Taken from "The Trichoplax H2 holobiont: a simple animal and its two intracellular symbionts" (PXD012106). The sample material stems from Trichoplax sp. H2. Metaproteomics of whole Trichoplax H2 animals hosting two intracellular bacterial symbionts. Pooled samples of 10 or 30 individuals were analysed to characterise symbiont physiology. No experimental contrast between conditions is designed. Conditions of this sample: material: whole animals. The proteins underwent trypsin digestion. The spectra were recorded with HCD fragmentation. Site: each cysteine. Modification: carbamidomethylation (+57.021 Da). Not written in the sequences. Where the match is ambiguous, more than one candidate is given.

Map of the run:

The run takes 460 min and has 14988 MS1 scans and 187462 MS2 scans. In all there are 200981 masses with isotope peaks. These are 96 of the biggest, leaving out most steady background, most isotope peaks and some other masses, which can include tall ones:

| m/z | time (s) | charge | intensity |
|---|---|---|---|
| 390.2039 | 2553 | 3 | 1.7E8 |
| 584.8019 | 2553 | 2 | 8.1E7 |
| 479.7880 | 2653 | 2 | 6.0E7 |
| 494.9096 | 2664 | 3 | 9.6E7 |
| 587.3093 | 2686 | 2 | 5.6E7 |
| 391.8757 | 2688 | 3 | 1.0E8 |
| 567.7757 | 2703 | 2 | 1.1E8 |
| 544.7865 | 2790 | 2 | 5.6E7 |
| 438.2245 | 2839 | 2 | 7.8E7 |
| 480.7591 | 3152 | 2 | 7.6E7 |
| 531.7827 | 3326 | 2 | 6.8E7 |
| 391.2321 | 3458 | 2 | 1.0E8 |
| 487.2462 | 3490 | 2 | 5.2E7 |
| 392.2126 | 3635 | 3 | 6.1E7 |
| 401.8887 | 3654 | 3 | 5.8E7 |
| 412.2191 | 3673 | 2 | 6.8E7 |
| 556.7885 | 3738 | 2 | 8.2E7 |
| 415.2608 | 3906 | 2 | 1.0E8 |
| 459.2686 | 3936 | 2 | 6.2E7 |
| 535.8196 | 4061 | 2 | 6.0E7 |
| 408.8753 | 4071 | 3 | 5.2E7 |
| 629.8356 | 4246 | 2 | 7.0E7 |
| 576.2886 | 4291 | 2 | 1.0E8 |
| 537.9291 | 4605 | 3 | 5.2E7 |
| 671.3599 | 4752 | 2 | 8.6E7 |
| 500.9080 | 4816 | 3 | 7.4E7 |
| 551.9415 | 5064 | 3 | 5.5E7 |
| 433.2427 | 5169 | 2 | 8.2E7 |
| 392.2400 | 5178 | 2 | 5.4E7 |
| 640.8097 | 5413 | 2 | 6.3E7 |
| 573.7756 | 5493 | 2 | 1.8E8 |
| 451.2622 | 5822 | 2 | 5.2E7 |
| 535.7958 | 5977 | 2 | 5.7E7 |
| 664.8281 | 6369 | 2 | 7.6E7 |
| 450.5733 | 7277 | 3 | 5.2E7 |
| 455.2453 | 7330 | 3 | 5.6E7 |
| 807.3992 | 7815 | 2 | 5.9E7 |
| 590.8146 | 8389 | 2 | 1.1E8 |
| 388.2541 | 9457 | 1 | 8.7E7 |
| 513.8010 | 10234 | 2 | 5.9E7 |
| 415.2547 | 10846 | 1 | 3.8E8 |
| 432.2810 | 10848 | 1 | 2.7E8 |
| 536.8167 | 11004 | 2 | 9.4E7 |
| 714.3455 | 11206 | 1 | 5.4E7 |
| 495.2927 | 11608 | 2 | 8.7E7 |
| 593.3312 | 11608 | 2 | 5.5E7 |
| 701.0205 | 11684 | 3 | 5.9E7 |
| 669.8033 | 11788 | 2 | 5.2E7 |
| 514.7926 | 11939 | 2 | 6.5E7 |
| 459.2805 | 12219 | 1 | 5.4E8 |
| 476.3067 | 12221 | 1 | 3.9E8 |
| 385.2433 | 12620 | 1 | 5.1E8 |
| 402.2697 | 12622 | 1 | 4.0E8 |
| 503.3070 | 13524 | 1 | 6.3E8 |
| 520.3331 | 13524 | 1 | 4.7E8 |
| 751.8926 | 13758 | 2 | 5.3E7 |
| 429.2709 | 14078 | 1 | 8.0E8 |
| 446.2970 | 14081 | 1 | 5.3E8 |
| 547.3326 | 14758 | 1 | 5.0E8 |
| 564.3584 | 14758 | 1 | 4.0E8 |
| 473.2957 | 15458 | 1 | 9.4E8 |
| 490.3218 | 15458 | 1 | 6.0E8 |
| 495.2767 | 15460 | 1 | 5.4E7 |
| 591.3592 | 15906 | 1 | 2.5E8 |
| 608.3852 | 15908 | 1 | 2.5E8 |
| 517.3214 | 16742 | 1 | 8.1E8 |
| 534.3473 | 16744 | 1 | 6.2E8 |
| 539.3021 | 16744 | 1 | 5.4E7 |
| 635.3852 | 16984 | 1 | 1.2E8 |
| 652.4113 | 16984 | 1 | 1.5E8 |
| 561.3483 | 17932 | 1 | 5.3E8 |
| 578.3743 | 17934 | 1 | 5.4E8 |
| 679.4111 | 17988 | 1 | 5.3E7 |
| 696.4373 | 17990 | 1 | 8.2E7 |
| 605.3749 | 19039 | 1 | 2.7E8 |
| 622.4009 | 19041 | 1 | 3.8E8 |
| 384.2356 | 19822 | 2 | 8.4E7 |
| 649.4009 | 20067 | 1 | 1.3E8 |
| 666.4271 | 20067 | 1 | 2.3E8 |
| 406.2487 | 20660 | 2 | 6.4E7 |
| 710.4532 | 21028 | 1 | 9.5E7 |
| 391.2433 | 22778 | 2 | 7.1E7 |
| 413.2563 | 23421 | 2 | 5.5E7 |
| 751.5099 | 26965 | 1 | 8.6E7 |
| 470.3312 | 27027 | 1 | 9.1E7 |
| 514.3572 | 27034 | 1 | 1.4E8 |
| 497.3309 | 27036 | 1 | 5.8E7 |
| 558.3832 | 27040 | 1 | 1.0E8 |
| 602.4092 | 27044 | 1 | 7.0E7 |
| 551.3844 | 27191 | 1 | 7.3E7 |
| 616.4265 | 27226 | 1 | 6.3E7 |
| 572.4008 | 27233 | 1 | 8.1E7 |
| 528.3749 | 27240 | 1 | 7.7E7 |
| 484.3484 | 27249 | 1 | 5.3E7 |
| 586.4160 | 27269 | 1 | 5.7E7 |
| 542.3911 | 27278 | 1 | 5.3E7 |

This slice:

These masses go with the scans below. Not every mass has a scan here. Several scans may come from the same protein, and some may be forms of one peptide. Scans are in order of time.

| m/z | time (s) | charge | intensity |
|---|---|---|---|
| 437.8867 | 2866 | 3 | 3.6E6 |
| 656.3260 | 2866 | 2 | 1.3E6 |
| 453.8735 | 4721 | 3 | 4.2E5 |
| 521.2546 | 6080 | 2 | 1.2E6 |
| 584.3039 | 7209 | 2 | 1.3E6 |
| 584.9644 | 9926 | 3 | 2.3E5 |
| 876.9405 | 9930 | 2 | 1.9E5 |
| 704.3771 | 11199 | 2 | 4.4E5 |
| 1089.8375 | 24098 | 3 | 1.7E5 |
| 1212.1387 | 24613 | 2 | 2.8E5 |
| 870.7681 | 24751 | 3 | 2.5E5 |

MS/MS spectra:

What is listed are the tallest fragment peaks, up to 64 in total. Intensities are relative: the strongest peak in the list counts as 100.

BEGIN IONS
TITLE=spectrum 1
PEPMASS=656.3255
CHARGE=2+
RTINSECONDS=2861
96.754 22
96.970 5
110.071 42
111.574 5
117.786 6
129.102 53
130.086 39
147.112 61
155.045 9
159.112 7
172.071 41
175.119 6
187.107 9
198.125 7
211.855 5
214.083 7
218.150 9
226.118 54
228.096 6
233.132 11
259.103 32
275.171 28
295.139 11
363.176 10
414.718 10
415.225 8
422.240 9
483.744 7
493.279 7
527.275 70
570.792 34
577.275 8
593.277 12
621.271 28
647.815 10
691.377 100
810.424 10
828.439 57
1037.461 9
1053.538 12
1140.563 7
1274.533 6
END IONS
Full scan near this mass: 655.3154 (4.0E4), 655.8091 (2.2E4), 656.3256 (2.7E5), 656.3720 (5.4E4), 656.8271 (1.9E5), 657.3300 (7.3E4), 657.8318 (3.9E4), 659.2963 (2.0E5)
Fragment assignments: 147.11 is y(1), 218.15 is y(2), 275.17 is y(3), 422.24 is y(4), 493.28 is y(5), 691.38 is y(7), 828.44 is y(8), 414.72 is y(8)²⁺, 1053.54 is y(10), 527.28 is y(10)²⁺, 1140.56 is y(11), 570.79 is y(11)²⁺, 172.07 is b(2), 259.10 is b(3), 621.27 is b(6), 1037.46 is b(10), 129.10 is y(1)-H2O, 130.09 is y(1)-NH3, 810.42 is y(8)-H2O, 155.05 is b(2)-NH3, 593.28 is a(6), 647.82 is parent-NH3²⁺, 198.13 is PQ-CO internal, 226.12 is PQ internal, 363.18 is PQH internal, 110.07 is imm. H
Peptide call: GNSPQHPTAFGAK
Reliability: confident, 99%
From: P-type domain-containing protein (TRIADDRAFT_37758, B3RWC2, Trichoplax adhaerens)

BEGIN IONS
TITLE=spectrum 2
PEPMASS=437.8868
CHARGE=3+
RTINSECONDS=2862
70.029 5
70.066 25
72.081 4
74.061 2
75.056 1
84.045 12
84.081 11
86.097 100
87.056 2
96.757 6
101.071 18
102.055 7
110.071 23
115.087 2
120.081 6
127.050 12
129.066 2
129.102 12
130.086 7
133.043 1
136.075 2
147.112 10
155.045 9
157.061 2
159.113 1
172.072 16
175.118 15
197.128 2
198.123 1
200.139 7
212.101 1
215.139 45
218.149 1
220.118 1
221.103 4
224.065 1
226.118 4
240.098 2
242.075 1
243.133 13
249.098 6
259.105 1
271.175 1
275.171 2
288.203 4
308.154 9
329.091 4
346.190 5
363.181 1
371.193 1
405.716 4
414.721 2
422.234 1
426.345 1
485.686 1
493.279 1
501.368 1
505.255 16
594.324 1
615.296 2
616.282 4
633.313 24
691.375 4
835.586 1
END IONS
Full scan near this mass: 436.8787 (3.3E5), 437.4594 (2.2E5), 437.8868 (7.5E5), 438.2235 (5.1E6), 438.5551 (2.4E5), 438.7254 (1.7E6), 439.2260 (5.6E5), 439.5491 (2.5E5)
The same neutral mass as scan 1, at another charge and at about the same time. Recurring here: scan 1's b(3), y(1), y(2), y(3), y(4), y(5), y(7) and y(8)²⁺.
Fragment assignments: 147.11 is y(1), 74.06 is y(1)²⁺, 218.15 is y(2), 275.17 is y(3), 422.23 is y(4), 493.28 is y(5), 594.32 is y(6), 691.38 is y(7), 346.19 is y(7)²⁺, 414.72 is y(8)²⁺, 172.07 is b(2), 259.11 is b(3), 129.10 is y(1)-H2O, 130.09 is y(1)-NH3, 200.14 is y(2)-H2O, 405.72 is y(8)-H2O²⁺, 155.05 is b(2)-NH3, 242.08 is b(3)-NH3, 70.07 is imm. P, 84.05 is imm. Q-NH3, 84.08 is imm. K-NH3, 87.06 is imm. N, 101.07 is imm. Q, 110.07 is imm. H, 120.08 is imm. F
Peptide call: GNSPQHPTAFGAK
Reliability: confident, 99%
From: P-type domain-containing protein (TRIADDRAFT_37758, B3RWC2, Trichoplax adhaerens)

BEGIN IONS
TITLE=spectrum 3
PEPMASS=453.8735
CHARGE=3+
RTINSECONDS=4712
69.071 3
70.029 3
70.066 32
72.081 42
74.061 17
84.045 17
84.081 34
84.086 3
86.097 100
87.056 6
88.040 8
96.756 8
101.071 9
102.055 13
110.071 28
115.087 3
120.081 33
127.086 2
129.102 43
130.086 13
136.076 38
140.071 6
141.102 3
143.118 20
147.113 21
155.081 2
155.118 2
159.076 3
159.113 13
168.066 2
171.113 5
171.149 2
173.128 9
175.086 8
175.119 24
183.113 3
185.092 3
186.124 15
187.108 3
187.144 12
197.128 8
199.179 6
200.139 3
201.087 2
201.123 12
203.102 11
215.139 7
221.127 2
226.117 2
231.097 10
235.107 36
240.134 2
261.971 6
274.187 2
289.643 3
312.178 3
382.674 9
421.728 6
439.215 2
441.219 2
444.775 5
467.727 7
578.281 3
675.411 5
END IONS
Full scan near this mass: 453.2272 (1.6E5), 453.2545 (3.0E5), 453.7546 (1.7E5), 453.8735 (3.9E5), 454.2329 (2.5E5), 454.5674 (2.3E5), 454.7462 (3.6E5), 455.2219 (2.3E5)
Fragment assignments: 175.12 is y(1), 312.18 is y(2), 441.22 is y(3), 578.28 is y(4), 289.64 is y(4)²⁺, 382.67 is y(6)²⁺, 439.22 is y(7)²⁺, 467.73 is y(8)²⁺, 88.04 is a(1), 235.11 is a(2), 84.05 is imm. E-H2O, 86.10 is imm. L/I, 102.06 is imm. E, 110.07 is imm. H, 120.08 is imm. F, 136.08 is imm. Y
Peptide call: DFYGIGEHEHR
Reliability: confident, 98%
From: P-type domain-containing protein (TRIADDRAFT_37758, B3RWC2, Trichoplax adhaerens)

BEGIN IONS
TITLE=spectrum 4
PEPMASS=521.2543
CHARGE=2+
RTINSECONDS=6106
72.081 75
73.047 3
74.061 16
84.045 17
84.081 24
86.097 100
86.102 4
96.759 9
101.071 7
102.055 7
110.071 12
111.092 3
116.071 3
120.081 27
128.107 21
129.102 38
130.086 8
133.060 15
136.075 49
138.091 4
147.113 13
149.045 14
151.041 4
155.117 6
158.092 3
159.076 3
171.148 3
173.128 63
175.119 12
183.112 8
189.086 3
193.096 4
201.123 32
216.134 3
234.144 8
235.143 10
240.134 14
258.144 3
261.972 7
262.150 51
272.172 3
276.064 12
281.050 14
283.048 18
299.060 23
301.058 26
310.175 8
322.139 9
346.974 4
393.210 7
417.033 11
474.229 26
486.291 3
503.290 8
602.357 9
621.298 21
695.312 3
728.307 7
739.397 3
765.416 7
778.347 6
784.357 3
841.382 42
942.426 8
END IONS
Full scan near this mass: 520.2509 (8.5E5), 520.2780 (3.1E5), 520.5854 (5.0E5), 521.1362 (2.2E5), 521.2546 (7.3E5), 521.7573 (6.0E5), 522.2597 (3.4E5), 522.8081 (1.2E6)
Fragment assignments: 175.12 is y(1), 262.15 is y(2), 474.23 is y(4), 621.30 is y(5), 784.36 is y(6), 841.38 is y(7), 942.43 is y(8), 201.12 is b(2), 258.14 is b(3), 158.09 is y(1)-NH3, 183.11 is b(2)-H2O, 240.13 is b(3)-H2O, 173.13 is a(2), 159.08 is TG internal, 322.14 is TGY internal, 72.08 is imm. V, 74.06 is imm. T, 120.08 is imm. F, 136.08 is imm. Y
Peptide call: VTGYFPDSR
Reliability: confident, 99%
From: P-type domain-containing protein (TRIADDRAFT_37758, B3RWC2, Trichoplax adhaerens)

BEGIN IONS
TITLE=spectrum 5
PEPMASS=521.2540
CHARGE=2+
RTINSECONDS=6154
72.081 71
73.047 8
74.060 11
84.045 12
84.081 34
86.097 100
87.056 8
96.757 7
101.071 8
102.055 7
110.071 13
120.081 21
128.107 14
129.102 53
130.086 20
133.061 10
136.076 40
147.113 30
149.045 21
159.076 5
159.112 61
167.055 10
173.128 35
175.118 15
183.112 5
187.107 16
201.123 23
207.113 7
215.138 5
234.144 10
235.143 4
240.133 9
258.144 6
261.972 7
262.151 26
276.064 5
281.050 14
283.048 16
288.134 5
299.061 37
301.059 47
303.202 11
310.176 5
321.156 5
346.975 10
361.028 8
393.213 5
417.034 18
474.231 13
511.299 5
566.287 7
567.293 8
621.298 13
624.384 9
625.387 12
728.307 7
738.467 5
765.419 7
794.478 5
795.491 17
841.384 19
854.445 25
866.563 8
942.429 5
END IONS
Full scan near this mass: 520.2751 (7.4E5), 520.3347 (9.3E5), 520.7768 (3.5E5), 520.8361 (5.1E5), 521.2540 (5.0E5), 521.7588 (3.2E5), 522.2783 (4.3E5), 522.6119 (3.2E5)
The same precursor as scan 4. Shared peaks include scan 4's b(2), b(3), y(1), y(2), y(4), y(5), y(7) and y(8).
Fragment assignments: 175.12 is y(1), 262.15 is y(2), 474.23 is y(4), 621.30 is y(5), 841.38 is y(7), 942.43 is y(8), 201.12 is b(2), 258.14 is b(3), 183.11 is b(2)-H2O, 240.13 is b(3)-H2O, 173.13 is a(2), 72.08 is imm. V, 74.06 is imm. T, 120.08 is imm. F, 136.08 is imm. Y
Peptide call: VTGYFPDSR
Reliability: confident, 99%
From: P-type domain-containing protein (TRIADDRAFT_37758, B3RWC2, Trichoplax adhaerens)

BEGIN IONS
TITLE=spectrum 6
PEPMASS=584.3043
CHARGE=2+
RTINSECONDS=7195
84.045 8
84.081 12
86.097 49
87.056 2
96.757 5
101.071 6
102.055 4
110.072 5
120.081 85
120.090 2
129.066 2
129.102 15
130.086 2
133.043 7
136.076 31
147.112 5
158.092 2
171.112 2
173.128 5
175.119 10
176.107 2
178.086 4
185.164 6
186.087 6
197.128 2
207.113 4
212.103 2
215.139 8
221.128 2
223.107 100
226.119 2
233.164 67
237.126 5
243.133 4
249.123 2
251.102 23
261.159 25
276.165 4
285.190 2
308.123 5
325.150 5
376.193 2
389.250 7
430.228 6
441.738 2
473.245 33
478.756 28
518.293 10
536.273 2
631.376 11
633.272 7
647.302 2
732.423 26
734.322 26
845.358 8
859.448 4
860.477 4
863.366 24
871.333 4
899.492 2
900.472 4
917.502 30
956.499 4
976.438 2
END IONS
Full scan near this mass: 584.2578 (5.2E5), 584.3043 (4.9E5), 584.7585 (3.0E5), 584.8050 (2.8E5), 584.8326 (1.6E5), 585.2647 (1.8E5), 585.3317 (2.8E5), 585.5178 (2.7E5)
Fragment assignments: 175.12 is y(1), 276.17 is y(2), 389.25 is y(3), 518.29 is y(4), 631.38 is y(5), 732.42 is y(6), 860.48 is y(7), 917.50 is y(8), 251.10 is b(2), 308.12 is b(3), 158.09 is y(1)-NH3, 899.49 is y(8)-H2O, 900.47 is y(8)-NH3, 223.11 is a(2), 186.09 is GQ internal, 197.13 is TL-H2O internal, 215.14 is TL internal, 243.13 is LE internal, 84.05 is imm. E-H2O, 86.10 is imm. L/I, 101.07 is imm. Q, 102.06 is imm. E, 136.08 is imm. Y
Peptide call: SYGQTLELTR
Reliability: confident, 99%
From: P-type domain-containing protein (TRIADDRAFT_37758, B3RWC2, Trichoplax adhaerens)

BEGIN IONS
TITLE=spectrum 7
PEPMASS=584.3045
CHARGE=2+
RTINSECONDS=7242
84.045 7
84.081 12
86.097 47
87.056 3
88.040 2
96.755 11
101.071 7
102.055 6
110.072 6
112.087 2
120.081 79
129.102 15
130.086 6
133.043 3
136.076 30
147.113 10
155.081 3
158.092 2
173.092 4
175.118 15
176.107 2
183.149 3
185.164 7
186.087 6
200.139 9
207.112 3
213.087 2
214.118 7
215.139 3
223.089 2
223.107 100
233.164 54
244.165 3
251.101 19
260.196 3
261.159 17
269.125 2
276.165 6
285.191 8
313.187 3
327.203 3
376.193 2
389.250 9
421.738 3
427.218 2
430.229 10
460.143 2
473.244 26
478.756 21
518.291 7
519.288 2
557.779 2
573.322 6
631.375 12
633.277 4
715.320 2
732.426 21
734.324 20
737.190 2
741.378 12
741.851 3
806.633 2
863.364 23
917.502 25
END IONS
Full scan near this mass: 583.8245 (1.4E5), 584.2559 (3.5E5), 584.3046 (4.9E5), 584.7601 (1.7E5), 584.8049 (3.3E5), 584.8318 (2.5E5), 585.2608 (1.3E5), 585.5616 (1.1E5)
Same precursor as scan 6. Shared peaks include scan 6's b(2), y(1), y(2), y(3), y(4), y(5), y(6) and y(8).
Fragment assignments: 175.12 is y(1), 276.17 is y(2), 389.25 is y(3), 518.29 is y(4), 631.38 is y(5), 732.43 is y(6), 917.50 is y(8), 251.10 is b(2), 158.09 is y(1)-NH3, 421.74 is y(7)-H2O²⁺, 223.11 is a(2), 186.09 is GQ internal, 215.14 is TL internal, 84.05 is imm. E-H2O, 86.10 is imm. L/I, 101.07 is imm. Q, 102.06 is imm. E, 112.09 is imm. R-NH3, 136.08 is imm. Y
Peptide call: SYGQTLELTR
Reliability: confident, 99%
From: P-type domain-containing protein (TRIADDRAFT_37758, B3RWC2, Trichoplax adhaerens)

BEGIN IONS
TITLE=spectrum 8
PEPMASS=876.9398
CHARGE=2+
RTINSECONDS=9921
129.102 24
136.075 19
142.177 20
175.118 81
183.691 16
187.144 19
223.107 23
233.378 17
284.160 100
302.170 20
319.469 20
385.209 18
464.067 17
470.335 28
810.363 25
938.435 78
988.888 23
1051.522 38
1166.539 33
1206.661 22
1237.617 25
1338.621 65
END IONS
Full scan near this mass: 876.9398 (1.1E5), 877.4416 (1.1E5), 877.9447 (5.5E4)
Fragment assignments: 175.12 is y(1), 810.36 is y(6), 938.44 is y(7), 1051.52 is y(8), 1166.54 is y(9), 1338.62 is y(11), 302.17 is b(3), 284.16 is b(3)-H2O, 136.08 is imm. Y
Peptide call: ISTLTADIQYQTNER
Reliability: confident, 99%
From: P-type domain-containing protein (TRIADDRAFT_37758, B3RWC2, Trichoplax adhaerens)

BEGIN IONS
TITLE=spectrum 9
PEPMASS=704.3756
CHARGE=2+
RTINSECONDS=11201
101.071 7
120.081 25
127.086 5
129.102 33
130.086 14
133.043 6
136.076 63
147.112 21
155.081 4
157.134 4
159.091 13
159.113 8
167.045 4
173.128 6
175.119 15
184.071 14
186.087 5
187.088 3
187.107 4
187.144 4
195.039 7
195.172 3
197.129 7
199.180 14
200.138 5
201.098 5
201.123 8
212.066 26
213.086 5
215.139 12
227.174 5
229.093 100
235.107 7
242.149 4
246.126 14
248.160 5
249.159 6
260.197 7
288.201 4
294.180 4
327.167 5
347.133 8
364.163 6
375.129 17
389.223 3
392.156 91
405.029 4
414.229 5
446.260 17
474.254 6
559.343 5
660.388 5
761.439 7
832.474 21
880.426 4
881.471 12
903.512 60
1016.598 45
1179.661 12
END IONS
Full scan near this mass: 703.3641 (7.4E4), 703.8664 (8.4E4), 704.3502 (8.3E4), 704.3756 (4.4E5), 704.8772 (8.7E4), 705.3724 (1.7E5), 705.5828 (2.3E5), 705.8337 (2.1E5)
Fragment assignments: 147.11 is y(1), 260.20 is y(2), 446.26 is y(4), 559.34 is y(5), 660.39 is y(6), 761.44 is y(7), 832.47 is y(8), 903.51 is y(9), 1016.60 is y(10), 1179.66 is y(11), 229.09 is b(2), 392.16 is b(3), 129.10 is y(1)-H2O, 130.09 is y(1)-NH3, 212.07 is b(2)-NH3, 375.13 is b(3)-NH3, 201.10 is a(2), 364.16 is a(3), 187.14 is TL-CO internal, 197.13 is TL-H2O internal, 215.14 is TL internal, 136.08 is imm. Y
Peptide call: NNYIAATTLGEIK
Reliability: confident, 99%
From: P-type domain-containing protein (TRIADDRAFT_37758, B3RWC2, Trichoplax adhaerens)

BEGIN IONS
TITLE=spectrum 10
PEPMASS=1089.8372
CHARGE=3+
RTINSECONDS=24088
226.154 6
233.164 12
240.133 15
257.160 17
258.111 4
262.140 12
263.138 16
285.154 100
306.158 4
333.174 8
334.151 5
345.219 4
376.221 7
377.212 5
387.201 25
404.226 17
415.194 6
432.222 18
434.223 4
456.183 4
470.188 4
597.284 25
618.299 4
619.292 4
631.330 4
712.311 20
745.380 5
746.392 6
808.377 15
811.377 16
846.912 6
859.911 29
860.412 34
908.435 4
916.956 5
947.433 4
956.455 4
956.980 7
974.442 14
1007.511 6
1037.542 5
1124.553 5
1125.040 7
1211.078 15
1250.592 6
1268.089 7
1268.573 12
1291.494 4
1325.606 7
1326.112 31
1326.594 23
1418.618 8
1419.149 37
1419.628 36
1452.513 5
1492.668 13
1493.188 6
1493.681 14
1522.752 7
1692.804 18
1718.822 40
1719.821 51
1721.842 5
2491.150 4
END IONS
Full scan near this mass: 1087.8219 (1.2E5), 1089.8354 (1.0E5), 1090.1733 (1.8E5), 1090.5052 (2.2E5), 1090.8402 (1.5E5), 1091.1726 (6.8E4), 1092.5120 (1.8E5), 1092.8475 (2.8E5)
Fragment assignments: 262.14 is y(2), 333.17 is y(3), 434.22 is y(4), 597.28 is y(5), 712.31 is y(6), 811.38 is y(7), 974.44 is y(8), 1250.59 is y(10), 1493.68 is y(12), 1718.82 is y(14), 859.91 is y(14)²⁺, 1124.55 is y(19)²⁺, 1268.09 is y(22)²⁺, 1325.61 is y(23)²⁺, 1418.62 is y(24)²⁺, 285.15 is b(3), 432.22 is b(4), 618.30 is b(5), 415.19 is b(4)-NH3, 257.16 is a(3), 404.23 is a(4), 226.15 is PK internal, 263.14 is YV internal, 306.16 is FW-CO internal, 334.15 is FW internal, 376.22 is LYV internal, 745.38 is PKDQYL internal, 860.41 is y(14)²⁺ 13C, 1719.82 is y(14) 13C
Peptide call: GNLFWDDGDSIDTIPKDQYLYVDYTADK
Reliability: confident, 99%
From: P-type domain-containing protein (TRIADDRAFT_37758, B3RWC2, Trichoplax adhaerens)

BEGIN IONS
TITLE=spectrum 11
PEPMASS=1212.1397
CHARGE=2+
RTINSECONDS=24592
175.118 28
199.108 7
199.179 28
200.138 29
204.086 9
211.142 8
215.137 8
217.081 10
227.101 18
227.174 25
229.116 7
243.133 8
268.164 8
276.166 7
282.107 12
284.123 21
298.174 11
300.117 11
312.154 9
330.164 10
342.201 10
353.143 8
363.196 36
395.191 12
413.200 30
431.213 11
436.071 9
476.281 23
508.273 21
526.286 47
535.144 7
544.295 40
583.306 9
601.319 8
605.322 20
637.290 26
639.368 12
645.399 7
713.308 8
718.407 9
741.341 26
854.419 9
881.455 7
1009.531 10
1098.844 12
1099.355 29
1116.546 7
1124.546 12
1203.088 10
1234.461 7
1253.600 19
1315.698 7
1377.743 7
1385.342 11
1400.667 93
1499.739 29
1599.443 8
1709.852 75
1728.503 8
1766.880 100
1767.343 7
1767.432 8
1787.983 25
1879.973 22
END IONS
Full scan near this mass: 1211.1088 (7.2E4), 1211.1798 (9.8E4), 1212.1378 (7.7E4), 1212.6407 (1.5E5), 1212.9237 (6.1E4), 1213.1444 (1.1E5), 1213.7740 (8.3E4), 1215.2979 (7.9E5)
Fragment assignments: 175.12 is y(1), 276.17 is y(2), 363.20 is y(3), 476.28 is y(4), 605.32 is y(5), 718.41 is y(6), 881.46 is y(7), 1009.53 is y(8), 1124.55 is y(9), 1253.60 is y(10), 1400.67 is y(11), 1499.74 is y(12), 1709.85 is y(14), 1766.88 is y(15), 1879.97 is y(16), 227.17 is b(2), 342.20 is b(3), 544.30 is b(5), 526.29 is b(5)-H2O, 639.37 is b(6)-H2O, 199.18 is a(2), 211.14 is PL internal, 215.14 is TL internal, 217.08 is DT internal, 229.12 is ID internal, 243.13 is LE internal, 268.16 is LGP internal, 312.15 is IDT-H2O internal, 330.16 is IDT internal, 431.21 is IDTT internal
Peptide call: IIDTTLGPLVFEDQYLELSTR
Reliability: confident, 99%
From: P-type domain-containing protein (TRIADDRAFT_37758, B3RWC2, Trichoplax adhaerens)

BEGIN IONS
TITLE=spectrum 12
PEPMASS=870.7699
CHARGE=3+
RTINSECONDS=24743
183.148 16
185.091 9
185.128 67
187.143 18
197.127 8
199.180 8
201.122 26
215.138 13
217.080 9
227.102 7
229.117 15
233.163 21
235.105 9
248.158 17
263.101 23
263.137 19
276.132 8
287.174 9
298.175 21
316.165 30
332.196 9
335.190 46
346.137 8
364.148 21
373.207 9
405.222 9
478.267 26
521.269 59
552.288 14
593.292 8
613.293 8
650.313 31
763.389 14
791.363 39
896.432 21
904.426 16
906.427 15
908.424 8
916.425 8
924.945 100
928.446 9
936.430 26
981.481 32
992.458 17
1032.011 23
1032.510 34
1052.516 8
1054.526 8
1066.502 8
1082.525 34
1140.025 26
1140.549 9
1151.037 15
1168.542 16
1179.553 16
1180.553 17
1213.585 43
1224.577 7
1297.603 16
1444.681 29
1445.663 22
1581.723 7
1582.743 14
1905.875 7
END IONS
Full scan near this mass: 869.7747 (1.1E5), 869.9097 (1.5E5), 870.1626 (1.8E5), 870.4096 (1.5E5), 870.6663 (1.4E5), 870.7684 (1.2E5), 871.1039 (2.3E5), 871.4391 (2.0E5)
Fragment assignments: 248.16 is y(2), 335.19 is y(3), 521.27 is y(4), 650.31 is y(5), 763.39 is y(6), 1054.53 is y(8), 1168.54 is y(9), 1297.60 is y(10), 1444.68 is y(11), 1581.72 is y(12), 791.36 is y(12)²⁺, 896.43 is y(14)²⁺, 924.95 is y(15)²⁺, 981.48 is y(16)²⁺, 1032.01 is y(17)²⁺, 1082.53 is y(18)²⁺, 1140.03 is y(19)²⁺, 1213.59 is y(20)²⁺, 185.13 is b(2), 332.20 is b(3), 916.43 is y(15)-NH3²⁺, 187.14 is TL-CO internal, 197.13 is TL-H2O internal, 215.14 is TL internal, 217.08 is DT internal, 235.11 is FD-CO internal, 263.10 is FD internal, 346.14 is FDT-H2O internal, 364.15 is FDT internal, 373.21 is TTLG internal, 405.22 is GPLH internal, 1032.51 is y(17)²⁺ 13C
Peptide call: AIFDTTLGPLHFENQYLEWSTK
Reliability: confident, 99%
From: P-type domain-containing protein (TRIADDRAFT_37758, B3RWC2, Trichoplax adhaerens)

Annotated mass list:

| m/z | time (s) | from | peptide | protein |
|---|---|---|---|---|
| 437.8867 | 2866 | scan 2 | GNSPQHPTAFGAK | P-type domain-containing protein (B3RWC2) |
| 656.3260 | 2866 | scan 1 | GNSPQHPTAFGAK | P-type domain-containing protein (B3RWC2) |
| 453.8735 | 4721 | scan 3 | DFYGIGEHEHR | P-type domain-containing protein (B3RWC2) |
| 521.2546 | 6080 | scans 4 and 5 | VTGYFPDSR | P-type domain-containing protein (B3RWC2) |
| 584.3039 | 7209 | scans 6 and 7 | SYGQTLELTR | P-type domain-containing protein (B3RWC2) |
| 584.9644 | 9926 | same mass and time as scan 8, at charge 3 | ISTLTADIQYQTNER | P-type domain-containing protein (B3RWC2) |
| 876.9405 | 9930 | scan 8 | ISTLTADIQYQTNER | P-type domain-containing protein (B3RWC2) |
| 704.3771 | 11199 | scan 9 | NNYIAATTLGEIK | P-type domain-containing protein (B3RWC2) |
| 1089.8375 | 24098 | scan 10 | GNLFWDDGDSIDTIPKDQYLYVDYTADK | P-type domain-containing protein (B3RWC2) |
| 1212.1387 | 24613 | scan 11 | IIDTTLGPLVFEDQYLELSTR | P-type domain-containing protein (B3RWC2) |
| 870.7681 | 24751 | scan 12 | AIFDTTLGPLHFENQYLEWSTK | P-type domain-containing protein (B3RWC2) |

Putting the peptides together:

- Scans 1, 2, 3, 4, 5, 6, 7, 8, 9, 10, 11 and 12: 9 peptides of P-type domain-containing protein (TRIADDRAFT_37758, B3RWC2, Trichoplax adhaerens). These scans cover residues 220-240, 672-684, 757-765, 832-859, 869-881, 992-1001, 1013-1027, 1082-1103 and 1108-1118 of its 1779 residues.